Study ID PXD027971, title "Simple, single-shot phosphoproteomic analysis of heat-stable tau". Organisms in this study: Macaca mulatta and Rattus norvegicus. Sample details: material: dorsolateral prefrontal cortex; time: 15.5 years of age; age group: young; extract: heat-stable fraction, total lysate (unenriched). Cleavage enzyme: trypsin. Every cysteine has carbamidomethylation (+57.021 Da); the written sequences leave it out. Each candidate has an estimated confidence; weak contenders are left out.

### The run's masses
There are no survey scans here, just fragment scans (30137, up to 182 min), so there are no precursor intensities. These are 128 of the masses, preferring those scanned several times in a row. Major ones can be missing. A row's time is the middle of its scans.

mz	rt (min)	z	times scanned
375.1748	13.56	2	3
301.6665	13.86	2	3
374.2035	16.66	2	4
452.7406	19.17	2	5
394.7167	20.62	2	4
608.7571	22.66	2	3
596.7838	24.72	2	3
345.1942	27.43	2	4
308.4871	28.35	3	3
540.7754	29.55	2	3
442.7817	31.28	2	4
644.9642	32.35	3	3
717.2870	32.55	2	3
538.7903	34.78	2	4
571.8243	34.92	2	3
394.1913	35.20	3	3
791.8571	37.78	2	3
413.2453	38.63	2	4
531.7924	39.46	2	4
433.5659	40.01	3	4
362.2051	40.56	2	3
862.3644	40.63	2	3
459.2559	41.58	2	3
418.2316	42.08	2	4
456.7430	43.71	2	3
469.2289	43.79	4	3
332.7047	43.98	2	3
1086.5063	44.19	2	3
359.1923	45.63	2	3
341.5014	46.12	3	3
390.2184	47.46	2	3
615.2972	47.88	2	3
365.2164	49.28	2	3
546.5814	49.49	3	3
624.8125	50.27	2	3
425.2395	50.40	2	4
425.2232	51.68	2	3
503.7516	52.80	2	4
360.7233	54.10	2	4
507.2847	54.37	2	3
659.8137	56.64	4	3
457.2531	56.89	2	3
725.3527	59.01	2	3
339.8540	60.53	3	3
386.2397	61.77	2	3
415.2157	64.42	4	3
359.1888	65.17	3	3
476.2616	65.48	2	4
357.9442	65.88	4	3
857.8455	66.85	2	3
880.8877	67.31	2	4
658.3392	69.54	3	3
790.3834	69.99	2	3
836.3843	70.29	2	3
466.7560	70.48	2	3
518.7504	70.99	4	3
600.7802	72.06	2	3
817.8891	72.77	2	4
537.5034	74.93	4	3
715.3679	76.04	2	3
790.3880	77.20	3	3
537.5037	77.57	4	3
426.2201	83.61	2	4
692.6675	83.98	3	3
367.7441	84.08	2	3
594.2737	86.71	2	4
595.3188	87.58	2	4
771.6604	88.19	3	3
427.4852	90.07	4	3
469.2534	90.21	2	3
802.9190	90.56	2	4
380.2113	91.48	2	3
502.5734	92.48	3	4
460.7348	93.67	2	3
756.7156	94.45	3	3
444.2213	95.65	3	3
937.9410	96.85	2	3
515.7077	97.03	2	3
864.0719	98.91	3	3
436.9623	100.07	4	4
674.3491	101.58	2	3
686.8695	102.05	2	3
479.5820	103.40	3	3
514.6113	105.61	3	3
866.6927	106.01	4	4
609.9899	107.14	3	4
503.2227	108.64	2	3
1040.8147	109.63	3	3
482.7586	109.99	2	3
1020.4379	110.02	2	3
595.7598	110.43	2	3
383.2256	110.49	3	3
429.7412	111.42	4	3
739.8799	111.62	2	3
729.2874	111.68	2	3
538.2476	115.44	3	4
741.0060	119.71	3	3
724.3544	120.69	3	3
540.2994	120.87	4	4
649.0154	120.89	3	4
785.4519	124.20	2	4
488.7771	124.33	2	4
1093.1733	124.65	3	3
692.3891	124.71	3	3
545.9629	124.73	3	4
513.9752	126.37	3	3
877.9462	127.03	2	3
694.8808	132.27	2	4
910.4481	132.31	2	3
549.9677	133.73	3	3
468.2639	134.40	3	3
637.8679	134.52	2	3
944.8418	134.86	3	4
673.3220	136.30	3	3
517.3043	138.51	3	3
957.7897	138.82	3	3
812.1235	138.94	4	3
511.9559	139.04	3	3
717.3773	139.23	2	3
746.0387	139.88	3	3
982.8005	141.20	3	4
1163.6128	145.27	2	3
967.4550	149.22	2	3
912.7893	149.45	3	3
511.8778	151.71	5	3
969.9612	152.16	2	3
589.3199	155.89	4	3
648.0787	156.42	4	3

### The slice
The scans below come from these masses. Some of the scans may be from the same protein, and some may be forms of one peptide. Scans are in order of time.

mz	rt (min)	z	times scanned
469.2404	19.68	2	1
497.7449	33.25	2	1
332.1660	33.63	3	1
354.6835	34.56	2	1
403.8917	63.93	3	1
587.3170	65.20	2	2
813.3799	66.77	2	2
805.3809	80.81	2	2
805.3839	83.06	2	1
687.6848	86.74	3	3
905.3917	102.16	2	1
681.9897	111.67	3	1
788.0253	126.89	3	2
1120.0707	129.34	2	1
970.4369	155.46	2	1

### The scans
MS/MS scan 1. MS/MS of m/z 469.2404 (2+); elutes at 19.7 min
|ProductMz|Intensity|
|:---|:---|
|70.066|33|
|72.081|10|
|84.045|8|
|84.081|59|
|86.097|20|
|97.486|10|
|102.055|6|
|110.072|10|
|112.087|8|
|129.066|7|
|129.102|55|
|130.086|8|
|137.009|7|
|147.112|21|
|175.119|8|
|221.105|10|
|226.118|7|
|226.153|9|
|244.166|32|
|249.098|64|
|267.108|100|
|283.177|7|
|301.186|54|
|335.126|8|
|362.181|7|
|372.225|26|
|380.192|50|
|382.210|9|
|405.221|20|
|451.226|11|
Fragment annotation: none made
Rank 1: no reliable match

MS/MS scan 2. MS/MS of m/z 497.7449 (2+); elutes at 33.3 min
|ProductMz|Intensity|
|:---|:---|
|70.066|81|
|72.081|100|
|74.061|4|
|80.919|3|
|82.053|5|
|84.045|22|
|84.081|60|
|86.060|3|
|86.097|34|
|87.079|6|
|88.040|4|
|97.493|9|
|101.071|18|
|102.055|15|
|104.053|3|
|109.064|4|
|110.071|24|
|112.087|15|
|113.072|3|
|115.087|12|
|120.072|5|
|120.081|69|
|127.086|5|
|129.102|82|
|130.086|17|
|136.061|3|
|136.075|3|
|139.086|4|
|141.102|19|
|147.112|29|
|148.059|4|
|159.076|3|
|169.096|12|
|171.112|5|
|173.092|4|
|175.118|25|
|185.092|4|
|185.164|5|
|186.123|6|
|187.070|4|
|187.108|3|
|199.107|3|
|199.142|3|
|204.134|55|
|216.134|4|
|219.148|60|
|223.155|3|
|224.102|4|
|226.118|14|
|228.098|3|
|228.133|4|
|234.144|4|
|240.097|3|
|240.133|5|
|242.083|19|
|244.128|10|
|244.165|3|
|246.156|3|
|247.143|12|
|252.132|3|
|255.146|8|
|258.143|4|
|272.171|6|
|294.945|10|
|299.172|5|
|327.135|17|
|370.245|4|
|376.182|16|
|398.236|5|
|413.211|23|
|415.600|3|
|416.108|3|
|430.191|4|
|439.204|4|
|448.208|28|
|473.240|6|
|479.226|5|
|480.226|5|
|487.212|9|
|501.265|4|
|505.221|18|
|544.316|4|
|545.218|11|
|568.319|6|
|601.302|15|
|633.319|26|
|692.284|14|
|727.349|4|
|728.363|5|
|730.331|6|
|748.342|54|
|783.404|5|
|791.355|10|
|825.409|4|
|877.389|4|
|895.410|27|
Fragment annotation: 147.112 y1, 204.134 y2, 376.182 y4, 505.221 y5, 633.319 y6, 748.342 y7, 895.410 y8, 448.208 y8++, 247.143 b2, 791.355 b7, 129.102 y1-H2O, 130.086 y1-NH3, 186.123 y2-H2O, 187.108 y2-NH3, 487.212 y5-H2O, 730.331 y7-H2O, 877.389 y8-H2O, 439.204 y8-H2O++, 473.240 b4-NH3, 601.302 b5-H2O, 219.148 a2, 159.076 internal-EG-CO, 187.070 internal-EG, 216.134 internal-DK-CO, 240.133 internal-KE-H2O, 244.128 internal-DK, 258.143 internal-KE, 430.191 internal-DKEG, 72.081 imm(V), 84.045 imm(E-H2O), 84.081 imm(K-NH3), 88.040 imm(D), 102.055 imm(E), 120.081 imm(F)
Rank 1: VFDKEGDGK - near certain, 99%

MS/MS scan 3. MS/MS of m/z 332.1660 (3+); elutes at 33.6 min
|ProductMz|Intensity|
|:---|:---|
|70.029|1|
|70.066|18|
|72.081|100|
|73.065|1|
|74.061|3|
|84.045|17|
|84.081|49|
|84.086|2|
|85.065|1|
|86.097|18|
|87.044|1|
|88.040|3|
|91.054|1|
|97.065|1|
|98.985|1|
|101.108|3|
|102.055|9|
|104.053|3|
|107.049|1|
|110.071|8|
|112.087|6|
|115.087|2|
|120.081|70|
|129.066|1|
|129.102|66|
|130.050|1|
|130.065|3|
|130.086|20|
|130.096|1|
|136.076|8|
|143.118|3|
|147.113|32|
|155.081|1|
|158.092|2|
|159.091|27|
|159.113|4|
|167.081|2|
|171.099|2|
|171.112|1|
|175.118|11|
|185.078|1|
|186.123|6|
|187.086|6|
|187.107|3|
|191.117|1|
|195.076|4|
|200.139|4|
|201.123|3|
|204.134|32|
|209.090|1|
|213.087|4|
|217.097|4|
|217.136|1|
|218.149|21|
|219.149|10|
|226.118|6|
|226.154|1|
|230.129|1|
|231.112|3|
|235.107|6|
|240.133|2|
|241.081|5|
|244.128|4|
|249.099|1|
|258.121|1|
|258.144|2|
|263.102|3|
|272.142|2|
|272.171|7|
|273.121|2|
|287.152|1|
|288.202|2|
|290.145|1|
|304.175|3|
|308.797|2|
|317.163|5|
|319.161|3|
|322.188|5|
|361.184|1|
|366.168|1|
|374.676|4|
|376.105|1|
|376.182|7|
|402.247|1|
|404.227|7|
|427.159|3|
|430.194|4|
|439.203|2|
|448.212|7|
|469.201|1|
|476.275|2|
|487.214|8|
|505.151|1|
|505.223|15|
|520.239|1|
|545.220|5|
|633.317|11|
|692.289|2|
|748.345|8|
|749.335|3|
Same neutral mass as scan 2, at another charge and at about the same time. Recurring here: that scan's y1, y2, y4, y5, y6, y7 and y8++.
Fragment annotation: 147.113 y1, 74.061 y1++, 204.134 y2, 319.161 y3, 376.182 y4, 505.223 y5, 633.317 y6, 317.163 y6++, 748.345 y7, 374.676 y7++, 448.212 y8++, 129.102 y1-H2O, 130.086 y1-NH3, 186.123 y2-H2O, 187.107 y2-NH3, 487.214 y5-H2O, 439.203 y8-H2O++, 219.149 a2, 235.107 internal-FD-CO, 240.133 internal-KE-H2O, 244.128 internal-DK, 258.144 internal-KE, 263.102 internal-FD, 430.194 internal-DKEG, 520.239 internal-FDKE, 72.081 imm(V), 84.045 imm(E-H2O), 84.081 imm(K-NH3), 88.040 imm(D), 101.108 imm(K), 102.055 imm(E), 120.081 imm(F)
Rank 1: VFDKEGDGK - near certain, 99%

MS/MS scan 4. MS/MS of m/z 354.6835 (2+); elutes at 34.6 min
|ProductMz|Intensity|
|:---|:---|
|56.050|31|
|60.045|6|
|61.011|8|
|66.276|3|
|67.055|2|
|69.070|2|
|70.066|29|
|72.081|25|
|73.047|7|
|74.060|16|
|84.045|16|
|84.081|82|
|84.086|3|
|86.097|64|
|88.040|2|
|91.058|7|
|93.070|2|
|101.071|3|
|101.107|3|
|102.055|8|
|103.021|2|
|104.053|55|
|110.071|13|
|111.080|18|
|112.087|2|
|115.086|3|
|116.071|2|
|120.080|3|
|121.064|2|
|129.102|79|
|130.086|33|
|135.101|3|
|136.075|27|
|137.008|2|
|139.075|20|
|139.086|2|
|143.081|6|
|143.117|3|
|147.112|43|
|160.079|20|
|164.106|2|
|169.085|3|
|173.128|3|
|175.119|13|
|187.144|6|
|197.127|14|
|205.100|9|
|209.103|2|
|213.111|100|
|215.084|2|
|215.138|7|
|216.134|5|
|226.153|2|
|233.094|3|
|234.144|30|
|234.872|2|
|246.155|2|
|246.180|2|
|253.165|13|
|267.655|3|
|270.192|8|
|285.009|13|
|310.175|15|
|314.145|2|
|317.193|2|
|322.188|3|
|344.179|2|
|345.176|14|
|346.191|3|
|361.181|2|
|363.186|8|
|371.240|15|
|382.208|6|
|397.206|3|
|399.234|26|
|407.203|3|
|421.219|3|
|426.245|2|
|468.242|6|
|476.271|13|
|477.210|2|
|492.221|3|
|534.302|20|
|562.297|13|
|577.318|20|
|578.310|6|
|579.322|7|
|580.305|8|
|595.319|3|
Fragment annotation: none made
Rank 1: none found

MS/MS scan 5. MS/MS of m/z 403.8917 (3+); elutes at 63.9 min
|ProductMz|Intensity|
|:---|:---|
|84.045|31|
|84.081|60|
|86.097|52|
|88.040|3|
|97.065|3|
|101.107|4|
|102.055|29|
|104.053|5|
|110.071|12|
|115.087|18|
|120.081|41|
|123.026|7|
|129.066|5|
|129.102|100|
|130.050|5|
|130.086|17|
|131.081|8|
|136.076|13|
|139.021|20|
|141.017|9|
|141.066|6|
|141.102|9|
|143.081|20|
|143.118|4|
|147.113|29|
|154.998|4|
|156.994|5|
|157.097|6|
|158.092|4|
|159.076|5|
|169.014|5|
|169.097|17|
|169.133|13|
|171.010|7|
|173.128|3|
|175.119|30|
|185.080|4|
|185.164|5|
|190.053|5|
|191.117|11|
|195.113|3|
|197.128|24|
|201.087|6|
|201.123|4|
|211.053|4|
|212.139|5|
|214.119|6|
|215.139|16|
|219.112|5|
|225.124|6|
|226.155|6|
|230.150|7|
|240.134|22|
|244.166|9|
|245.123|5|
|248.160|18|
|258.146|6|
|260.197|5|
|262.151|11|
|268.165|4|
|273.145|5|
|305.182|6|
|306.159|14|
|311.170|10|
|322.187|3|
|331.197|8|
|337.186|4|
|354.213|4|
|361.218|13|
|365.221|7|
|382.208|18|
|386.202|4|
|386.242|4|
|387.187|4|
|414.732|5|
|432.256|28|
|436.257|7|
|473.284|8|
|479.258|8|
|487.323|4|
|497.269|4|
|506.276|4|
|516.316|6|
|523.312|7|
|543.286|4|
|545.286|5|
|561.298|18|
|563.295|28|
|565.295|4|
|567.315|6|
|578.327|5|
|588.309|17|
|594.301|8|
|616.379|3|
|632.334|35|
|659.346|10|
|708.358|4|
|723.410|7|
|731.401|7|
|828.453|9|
Fragment annotation: 175.119 y1, 262.151 y2, 361.218 y3, 432.256 y4, 561.298 y5, 632.334 y6, 731.401 y7, 828.453 y8, 414.732 y8++, 143.081 b2, 214.119 b3, 311.170 b4, 382.208 b5, 479.258 b6, 578.327 b7, 158.092 y1-NH3, 245.123 y2-NH3, 543.286 y5-H2O, 115.087 a2, 354.213 a5, 240.134 internal-AAP, 258.146 internal-AVS, 268.165 internal-APV, 337.186 internal-APAP, 387.187 internal-EAVS, 436.257 internal-PAPVA, 565.295 internal-PAPVAE, 567.315 internal-PVAEAV, 84.045 imm(E-H2O), 102.055 imm(E)
Rank 1: AAAPAPVAEAVSR - near certain, 99%

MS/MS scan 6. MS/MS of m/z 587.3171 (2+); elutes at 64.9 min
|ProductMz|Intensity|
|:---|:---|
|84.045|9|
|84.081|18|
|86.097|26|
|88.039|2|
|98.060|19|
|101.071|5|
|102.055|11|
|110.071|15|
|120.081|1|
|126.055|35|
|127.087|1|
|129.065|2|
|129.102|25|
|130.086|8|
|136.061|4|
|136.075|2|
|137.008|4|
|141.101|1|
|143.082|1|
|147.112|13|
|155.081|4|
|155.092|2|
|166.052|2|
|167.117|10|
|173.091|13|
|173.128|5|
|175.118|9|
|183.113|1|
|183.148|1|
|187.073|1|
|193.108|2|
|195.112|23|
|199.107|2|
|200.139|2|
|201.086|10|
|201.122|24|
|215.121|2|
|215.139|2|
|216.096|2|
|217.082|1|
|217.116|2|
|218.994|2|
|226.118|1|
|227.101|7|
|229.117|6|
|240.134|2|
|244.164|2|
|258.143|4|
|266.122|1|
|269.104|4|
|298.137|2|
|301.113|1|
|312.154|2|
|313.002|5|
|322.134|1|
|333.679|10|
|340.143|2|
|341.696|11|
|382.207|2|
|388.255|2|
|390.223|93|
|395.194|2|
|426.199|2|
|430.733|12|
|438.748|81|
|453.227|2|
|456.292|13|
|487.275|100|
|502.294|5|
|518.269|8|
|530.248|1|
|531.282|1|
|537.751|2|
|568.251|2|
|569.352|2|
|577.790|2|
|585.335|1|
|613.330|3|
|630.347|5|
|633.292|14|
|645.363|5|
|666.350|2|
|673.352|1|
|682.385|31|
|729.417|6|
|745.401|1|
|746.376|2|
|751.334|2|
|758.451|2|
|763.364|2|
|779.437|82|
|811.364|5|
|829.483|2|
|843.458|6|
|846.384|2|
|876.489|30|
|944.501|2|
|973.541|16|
Fragment annotation: 456.292 y4, 585.335 y5, 682.385 y6, 341.696 y6++, 779.437 y7, 390.223 y7++, 876.489 y8, 438.748 y8++, 973.541 y9, 487.275 y9++, 201.086 b2, 298.137 b3, 395.194 b4, 173.091 a2, 167.117 internal-PP-CO, 195.112 internal-PP, 199.107 internal-EP-CO, 227.101 internal-EP, 84.045 imm(E-H2O), 86.097 imm(L/I), 102.055 imm(E)
Rank 1: AEPPPPEPARI - near certain, 99%

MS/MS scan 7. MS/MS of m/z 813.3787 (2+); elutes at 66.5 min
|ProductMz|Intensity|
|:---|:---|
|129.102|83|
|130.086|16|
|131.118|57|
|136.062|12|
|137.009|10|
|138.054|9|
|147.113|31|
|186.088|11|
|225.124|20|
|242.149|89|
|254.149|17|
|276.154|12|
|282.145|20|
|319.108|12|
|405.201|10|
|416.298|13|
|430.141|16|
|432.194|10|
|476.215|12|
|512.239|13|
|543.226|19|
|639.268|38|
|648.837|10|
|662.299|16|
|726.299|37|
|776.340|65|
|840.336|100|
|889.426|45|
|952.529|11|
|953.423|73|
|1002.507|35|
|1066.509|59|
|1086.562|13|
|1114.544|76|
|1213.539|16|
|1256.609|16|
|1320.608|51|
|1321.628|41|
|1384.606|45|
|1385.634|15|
Fragment annotation: 147.113 y1, 276.154 y2, 405.201 y3, 639.268 y5, 726.299 y6, 840.336 y7, 953.423 y8, 1066.509 y9, 1213.539 y10, 1384.606 y12, 242.149 b2, 129.102 y1-H2O, 130.086 y1-NH3, 662.299 y6-CH4SO, 776.340 y7-CH4SO, 889.426 y8-CH4SO, 1002.507 y9-CH4SO, 1320.608 y12-CH4SO, 225.124 b2-NH3, 282.145 b3-NH3, 543.226 b5-NH3, 186.088 internal-QG, 319.108 internal-GNM[Oxidation], 432.194 internal-GNM[Oxidation]L
Rank 1: LQGNM[Oxidation]LLNSSM[Oxidation]EEK - near certain, 99%

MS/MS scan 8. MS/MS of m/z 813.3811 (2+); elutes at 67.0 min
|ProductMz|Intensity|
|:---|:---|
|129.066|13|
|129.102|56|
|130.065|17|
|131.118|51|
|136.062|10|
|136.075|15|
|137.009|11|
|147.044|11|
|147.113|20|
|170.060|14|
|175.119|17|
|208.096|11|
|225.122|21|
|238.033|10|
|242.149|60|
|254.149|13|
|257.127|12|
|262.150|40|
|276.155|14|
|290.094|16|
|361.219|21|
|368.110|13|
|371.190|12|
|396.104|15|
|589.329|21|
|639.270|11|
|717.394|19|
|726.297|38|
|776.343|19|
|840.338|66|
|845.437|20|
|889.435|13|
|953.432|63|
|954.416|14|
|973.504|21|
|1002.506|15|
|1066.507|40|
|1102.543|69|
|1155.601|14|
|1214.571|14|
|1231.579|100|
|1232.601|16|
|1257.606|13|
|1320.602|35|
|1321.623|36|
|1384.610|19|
The same precursor as scan 7. Shared peaks include that scan's y1, y2, y5, y6, y7, y8, y9 and y12.
Fragment annotation: 147.113 y1, 276.155 y2, 639.270 y5, 726.297 y6, 840.338 y7, 953.432 y8, 1066.507 y9, 1384.610 y12, 242.149 b2, 129.102 y1-H2O, 776.343 y7-CH4SO, 1002.506 y9-CH4SO, 1320.602 y12-CH4SO, 225.122 b2-NH3
Rank 1: LQGNM[Oxidation]LLNSSM[Oxidation]EEK - near certain, 99%

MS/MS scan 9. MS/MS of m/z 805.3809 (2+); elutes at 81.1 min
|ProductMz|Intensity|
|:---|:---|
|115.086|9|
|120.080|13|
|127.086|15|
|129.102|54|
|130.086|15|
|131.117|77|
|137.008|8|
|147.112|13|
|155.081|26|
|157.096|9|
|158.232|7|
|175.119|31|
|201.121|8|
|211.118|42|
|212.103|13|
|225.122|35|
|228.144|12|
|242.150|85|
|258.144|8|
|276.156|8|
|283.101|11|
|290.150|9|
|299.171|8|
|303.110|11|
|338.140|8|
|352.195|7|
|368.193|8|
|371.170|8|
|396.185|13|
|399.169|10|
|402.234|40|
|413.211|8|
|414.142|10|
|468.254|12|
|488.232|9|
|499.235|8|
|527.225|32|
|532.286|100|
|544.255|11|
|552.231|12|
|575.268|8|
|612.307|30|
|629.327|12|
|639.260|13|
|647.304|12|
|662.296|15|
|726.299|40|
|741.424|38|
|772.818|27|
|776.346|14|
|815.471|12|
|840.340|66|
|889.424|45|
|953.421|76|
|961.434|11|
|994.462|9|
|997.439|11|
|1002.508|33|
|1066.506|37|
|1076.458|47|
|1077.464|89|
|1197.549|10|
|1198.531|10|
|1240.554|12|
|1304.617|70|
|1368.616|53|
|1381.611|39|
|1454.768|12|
Compared with scan 7, the neutral mass is about 16.00 Da lighter. The peaks in common include scan 7's b2, y1, y2, y5, y6, y7, y8 and y9. Moved by the same mass: scan 7's y10 to 1197.549, y12 to 1368.616.
Fragment annotation: 147.112 y1, 276.156 y2, 552.231 y4, 639.260 y5, 726.299 y6, 840.340 y7, 953.421 y8, 1066.506 y9, 1197.549 y10, 1368.616 y12, 242.150 b2, 299.171 b3, 413.211 b4, 544.255 b5, 129.102 y1-H2O, 130.086 y1-NH3, 258.144 y2-H2O, 488.232 y4-CH4SO, 575.268 y5-CH4SO, 662.296 y6-CH4SO, 776.346 y7-CH4SO, 889.424 y8-CH4SO, 1002.508 y9-CH4SO, 647.304 y11-H2O++, 1304.617 y12-CH4SO, 225.122 b2-NH3, 396.185 b4-NH3, 527.225 b5-NH3, 303.110 internal-GNM
Rank 1: LQGNMLLNSSM[Oxidation]EEK - near certain, 99%
Probable co-eluting peptide: ARPATDSFDDYPPR/2 at m/z 804.37, with 175.119 y1, 228.144 b2, 532.286 y4, 612.307 b6, 961.434 b9, 1076.458 b10

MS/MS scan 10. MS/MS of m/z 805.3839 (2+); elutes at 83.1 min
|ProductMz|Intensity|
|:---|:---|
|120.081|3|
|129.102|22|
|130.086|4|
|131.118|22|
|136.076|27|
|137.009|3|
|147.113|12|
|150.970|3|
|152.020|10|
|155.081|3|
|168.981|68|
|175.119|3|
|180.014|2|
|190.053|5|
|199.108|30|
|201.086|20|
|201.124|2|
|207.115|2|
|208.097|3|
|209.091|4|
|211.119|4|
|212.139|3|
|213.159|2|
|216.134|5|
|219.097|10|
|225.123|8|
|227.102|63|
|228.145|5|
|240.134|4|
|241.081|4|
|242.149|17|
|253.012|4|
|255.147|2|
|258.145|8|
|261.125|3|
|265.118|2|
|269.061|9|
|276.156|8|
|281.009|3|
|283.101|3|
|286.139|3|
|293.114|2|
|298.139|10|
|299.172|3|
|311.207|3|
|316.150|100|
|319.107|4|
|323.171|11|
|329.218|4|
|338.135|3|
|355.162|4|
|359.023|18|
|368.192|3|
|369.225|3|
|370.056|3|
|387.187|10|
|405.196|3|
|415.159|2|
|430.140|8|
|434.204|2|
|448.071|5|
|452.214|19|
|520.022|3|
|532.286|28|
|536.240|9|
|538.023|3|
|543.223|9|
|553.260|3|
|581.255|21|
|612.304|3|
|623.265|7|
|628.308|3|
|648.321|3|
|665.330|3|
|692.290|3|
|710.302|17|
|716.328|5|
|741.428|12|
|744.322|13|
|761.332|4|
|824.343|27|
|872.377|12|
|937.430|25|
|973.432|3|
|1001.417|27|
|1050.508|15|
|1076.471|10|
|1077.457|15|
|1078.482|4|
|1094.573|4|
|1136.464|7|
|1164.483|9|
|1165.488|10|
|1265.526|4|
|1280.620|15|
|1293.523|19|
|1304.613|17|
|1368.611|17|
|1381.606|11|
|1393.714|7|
Same precursor as scan 9, but 2 min later. A modification may sit on another residue here, which would move the fragments between the two sites. Recurring here: scan 9's b2, b3, y1, y2 and y12.
Fragment annotation: 147.113 y1, 276.156 y2, 405.196 y3, 536.240 y4, 623.265 y5, 710.302 y6, 824.343 y7, 937.430 y8, 1050.508 y9, 1368.611 y12, 242.149 b2, 299.172 b3, 129.102 y1-H2O, 130.086 y1-NH3, 258.145 y2-H2O, 387.187 y3-H2O, 692.290 y6-H2O, 1304.613 y12-CH4SO, 225.123 b2-NH3, 543.223 b5-NH3
Rank 1: LQGNM[Oxidation]LLNSSMEEK - near certain, 99%

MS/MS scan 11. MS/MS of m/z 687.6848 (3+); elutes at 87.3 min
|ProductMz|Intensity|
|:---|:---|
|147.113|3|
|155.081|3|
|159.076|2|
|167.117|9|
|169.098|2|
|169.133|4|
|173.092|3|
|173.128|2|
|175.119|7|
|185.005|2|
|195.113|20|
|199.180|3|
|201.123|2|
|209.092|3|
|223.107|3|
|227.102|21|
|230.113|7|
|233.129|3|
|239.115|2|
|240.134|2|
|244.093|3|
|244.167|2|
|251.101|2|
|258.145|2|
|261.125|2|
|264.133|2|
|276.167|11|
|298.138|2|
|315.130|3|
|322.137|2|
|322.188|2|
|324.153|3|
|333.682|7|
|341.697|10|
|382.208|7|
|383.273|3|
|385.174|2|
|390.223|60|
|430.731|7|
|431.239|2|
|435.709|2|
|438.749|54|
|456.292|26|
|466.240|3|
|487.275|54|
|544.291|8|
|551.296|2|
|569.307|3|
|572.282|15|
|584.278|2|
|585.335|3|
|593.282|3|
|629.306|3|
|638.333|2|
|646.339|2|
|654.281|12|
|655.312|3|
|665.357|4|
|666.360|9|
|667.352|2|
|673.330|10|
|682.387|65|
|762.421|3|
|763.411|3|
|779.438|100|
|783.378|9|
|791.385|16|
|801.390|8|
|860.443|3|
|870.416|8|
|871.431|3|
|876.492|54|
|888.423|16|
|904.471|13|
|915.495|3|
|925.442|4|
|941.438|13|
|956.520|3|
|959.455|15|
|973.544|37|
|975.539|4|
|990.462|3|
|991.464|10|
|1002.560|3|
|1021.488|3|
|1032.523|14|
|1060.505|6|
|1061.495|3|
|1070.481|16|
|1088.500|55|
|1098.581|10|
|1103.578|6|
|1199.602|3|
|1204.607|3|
Compared with scan 6, this peptide measures about 887.41 Da heavier. Recurring here: that scan's y6, y6++, y7, y7++, y8, y8++, y9 and y9++. Moved by the same mass: that scan's b2 to 1088.500 (b10 here).
Fragment annotation: 456.292 y4, 585.335 y5, 682.387 y6, 341.697 y6++, 779.438 y7, 390.223 y7++, 876.492 y8, 438.749 y8++, 973.544 y9, 487.275 y9++, 251.101 b2, 322.137 b3, 572.282 b5, 673.330 b6, 801.390 b7, 888.423 b8, 959.455 b9, 1088.500 b10, 593.282 b11++, 665.357 y6-NH3, 956.520 y9-NH3, 655.312 b6-H2O, 783.378 b7-H2O, 870.416 b8-H2O, 435.709 b8-H2O++, 941.438 b9-H2O, 1070.481 b10-H2O, 584.278 b11-H2O++, 223.107 a2, 544.291 a5, 1060.505 a10, 159.076 internal-SA, 167.117 internal-PP-CO, 169.098 internal-PA, 195.113 internal-PP, 209.092 internal-EP-H2O, 227.102 internal-EP, 230.113 internal-TQ, 239.115 internal-HT, 298.138 internal-AEP, 322.188 internal-ALH, 324.153 internal-EPP, 385.174 internal-SAEP, 551.296 internal-PEPAR
Rank 1: YSALHTQSAEPPPPEPARI - near certain, 99%

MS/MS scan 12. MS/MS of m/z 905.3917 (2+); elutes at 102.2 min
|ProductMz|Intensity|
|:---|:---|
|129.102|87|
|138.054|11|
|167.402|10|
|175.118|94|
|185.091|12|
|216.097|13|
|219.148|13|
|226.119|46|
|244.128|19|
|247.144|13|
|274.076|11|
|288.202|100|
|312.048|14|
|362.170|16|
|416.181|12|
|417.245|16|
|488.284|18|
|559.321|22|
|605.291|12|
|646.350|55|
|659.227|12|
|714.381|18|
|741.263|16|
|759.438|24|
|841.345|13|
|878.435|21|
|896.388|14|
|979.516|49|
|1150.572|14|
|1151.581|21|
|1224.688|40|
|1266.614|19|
Fragment annotation: none made
Rank 1: none found

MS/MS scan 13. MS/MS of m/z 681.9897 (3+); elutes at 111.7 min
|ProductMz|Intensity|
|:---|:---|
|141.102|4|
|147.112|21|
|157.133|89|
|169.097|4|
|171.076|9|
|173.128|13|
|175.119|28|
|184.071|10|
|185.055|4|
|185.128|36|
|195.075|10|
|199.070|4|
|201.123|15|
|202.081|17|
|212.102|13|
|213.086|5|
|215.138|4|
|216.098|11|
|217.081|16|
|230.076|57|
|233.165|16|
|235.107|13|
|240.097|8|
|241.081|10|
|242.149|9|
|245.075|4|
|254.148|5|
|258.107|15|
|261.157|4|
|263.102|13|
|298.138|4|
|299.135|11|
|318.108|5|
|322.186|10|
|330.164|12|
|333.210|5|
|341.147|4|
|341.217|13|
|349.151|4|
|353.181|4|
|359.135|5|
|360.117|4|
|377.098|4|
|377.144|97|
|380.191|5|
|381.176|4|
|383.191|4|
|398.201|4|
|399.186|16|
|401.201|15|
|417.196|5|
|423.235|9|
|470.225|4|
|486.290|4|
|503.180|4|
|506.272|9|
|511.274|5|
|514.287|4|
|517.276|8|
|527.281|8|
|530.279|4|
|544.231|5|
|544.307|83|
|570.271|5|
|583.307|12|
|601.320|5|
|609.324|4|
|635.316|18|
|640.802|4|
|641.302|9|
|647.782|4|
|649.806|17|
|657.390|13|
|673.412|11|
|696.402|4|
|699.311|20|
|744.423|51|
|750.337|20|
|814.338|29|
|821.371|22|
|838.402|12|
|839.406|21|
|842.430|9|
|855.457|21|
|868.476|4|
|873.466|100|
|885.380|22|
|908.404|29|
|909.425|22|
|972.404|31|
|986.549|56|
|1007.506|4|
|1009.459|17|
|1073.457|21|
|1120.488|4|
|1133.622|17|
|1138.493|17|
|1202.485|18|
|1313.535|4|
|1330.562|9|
Fragment annotation: 175.119 y1, 322.186 y2, 423.235 y3, 570.271 y4, 699.311 y5, 814.338 y6, 885.380 y7, 972.404 y8, 1073.457 y9, 1202.485 y10, 1330.562 y11, 185.128 b2, 401.201 b4, 514.287 b5, 601.320 b6, 506.272 y4-CH4SO, 635.316 y5-CH4SO, 750.337 y6-CH4SO, 821.371 y7-CH4SO, 908.404 y8-CH4SO, 1009.459 y9-CH4SO, 1138.493 y10-CH4SO, 1313.535 y11-NH3, 383.191 b4-H2O, 583.307 b6-H2O, 157.133 a2, 486.290 a5, 330.164 internal-ITD, 417.196 internal-TDLS
Rank 1: AITDLSLQETSADEM[Oxidation]TFR - near certain, 99%
Probable co-eluting peptide: NDFIESLPNSVK/2 at m/z 681.85, with 147.112 y1, 230.076 b2, 333.210 y3, 377.144 b3, 544.307 y5, 657.390 y6, 744.423 y7, 873.466 y8, 986.549 y9, 1133.622 y10

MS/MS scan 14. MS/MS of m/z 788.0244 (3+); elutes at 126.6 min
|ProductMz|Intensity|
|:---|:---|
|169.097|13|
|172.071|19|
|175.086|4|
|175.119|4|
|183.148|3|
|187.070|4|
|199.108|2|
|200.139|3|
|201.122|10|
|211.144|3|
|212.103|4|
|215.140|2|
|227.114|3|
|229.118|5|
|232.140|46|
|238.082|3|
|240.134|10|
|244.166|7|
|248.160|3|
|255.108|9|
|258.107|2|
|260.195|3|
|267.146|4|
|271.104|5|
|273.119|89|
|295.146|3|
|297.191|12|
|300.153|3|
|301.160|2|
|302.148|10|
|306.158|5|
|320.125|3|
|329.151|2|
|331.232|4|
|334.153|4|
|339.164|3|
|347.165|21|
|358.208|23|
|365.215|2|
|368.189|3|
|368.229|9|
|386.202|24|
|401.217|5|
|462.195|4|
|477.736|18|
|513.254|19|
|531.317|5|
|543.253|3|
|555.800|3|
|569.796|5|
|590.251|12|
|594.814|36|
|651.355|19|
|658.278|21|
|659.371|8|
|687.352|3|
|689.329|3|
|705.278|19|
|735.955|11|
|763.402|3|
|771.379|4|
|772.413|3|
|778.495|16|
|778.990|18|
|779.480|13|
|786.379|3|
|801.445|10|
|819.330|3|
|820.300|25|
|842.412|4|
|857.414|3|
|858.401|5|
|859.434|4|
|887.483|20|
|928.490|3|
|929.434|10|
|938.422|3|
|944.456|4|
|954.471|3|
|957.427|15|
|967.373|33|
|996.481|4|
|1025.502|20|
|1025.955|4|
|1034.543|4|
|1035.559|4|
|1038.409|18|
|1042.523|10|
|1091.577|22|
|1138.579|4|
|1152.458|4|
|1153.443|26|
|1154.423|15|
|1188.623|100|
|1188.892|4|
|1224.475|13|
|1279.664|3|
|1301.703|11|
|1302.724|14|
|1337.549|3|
Fragment annotation: 175.119 y1, 232.140 y2, 347.165 y3, 462.195 y4, 590.251 y5, 705.278 y6, 820.300 y7, 967.373 y8, 1038.409 y9, 1153.443 y10, 1224.475 y11, 1337.549 y12, 169.097 b2, 240.134 b3, 368.229 b4, 763.402 b9, 1025.502 b11, 513.254 b11++, 1138.579 b12, 569.796 b12++, 258.107 internal-ADA, 297.191 internal-PAK, 300.153 internal-DLA, 320.125 internal-GFD, 339.164 internal-PPGS, 543.253 internal-PPGSGF
Rank 1: APAKPPGSGFDLADAFDDQDN[Deamidated]GR - near certain, 99%

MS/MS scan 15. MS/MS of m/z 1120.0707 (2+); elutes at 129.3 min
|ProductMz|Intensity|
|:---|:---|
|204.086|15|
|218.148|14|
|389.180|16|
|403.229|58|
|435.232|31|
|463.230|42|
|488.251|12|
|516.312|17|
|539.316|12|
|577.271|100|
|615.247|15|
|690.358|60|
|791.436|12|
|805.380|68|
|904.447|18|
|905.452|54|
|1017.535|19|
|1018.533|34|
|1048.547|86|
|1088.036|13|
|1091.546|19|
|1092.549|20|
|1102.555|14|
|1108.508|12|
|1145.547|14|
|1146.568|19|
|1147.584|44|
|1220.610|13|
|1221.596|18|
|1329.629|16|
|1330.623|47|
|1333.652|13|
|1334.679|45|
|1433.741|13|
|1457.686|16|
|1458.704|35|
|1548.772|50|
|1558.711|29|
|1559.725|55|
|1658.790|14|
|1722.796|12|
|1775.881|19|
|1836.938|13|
Fragment annotation: none made
Rank 1: unidentified

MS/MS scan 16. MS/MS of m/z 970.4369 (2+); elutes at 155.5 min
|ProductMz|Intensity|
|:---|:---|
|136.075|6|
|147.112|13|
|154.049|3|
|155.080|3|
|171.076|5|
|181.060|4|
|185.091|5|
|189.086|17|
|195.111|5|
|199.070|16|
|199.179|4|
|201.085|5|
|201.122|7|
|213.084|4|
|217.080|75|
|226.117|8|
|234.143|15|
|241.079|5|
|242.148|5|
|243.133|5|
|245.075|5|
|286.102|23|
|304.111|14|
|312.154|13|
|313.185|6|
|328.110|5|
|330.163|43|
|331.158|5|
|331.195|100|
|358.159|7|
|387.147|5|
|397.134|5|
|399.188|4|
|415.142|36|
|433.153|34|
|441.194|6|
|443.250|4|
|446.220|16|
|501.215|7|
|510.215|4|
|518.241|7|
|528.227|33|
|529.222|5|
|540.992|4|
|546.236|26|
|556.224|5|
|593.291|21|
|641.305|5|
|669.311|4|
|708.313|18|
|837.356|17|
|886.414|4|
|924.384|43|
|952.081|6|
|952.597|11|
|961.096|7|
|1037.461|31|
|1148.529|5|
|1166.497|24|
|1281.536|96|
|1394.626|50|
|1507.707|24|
Fragment annotation: 147.112 y1, 234.143 y2, 331.195 y3, 446.220 y4, 593.291 y5, 708.313 y6, 837.356 y7, 924.384 y8, 1037.461 y9, 1281.536 y11, 1394.626 y12, 1507.707 y13, 217.080 b2, 304.111 b3, 433.153 b4, 546.236 b5, 313.185 y3-H2O, 199.070 b2-H2O, 286.102 b3-H2O, 415.142 b4-H2O, 528.227 b5-H2O, 641.305 b6-H2O, 189.086 a2, 518.241 a5, 185.091 internal-PS, 201.122 internal-LS, 213.084 internal-DP, 243.133 internal-EL, 245.075 internal-DE, 312.154 internal-SEL-H2O, 330.163 internal-SEL, 358.159 internal-IDE
Rank 1: SESELIDELSEDFDPSK - near certain, 99%

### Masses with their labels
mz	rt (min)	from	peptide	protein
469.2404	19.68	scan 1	unlabelled	-
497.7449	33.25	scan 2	VFDKEGDGK	MYL6B
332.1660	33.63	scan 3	VFDKEGDGK	MYL6B
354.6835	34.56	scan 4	unlabelled	-
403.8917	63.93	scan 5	AAAPAPVAEAVSR	CAST
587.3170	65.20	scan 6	AEPPPPEPARI	CD99L2
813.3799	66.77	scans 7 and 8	LQGNM[Oxidation]LLNSSM[Oxidation]EEK	ERMN
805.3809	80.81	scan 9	LQGNMLLNSSM[Oxidation]EEK	ERMN
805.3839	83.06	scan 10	LQGNM[Oxidation]LLNSSMEEK	ERMN
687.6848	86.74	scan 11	YSALHTQSAEPPPPEPARI	CD99L2
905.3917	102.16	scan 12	unlabelled	-
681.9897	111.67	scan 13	AITDLSLQETSADEM[Oxidation]TFR	ERMN
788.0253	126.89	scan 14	APAKPPGSGFDLADAFDDQDN[Deamidated]GR	CD99L2
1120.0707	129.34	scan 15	unlabelled	-
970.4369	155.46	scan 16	SESELIDELSEDFDPSK	CAST

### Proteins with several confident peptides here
- Scans 5 and 16: 2 peptides of Calpastatin (CAST, A0A1D5QBH0). These scans cover residues 432-448 and 465-477 of its 781 residues.
- Scans 6, 11 and 14: 3 peptides of CD99 antigen-like protein 2 (CD99L2, F6TXJ6). These scans cover residues 62-84 and 249-267 of its 267 residues.
- Scans 7, 8, 9, 10 and 13: 2 peptides of Ermin (ERMN, A0A1D5Q5I2). These scans cover residues 100-113 and 129-146 of its 320 residues.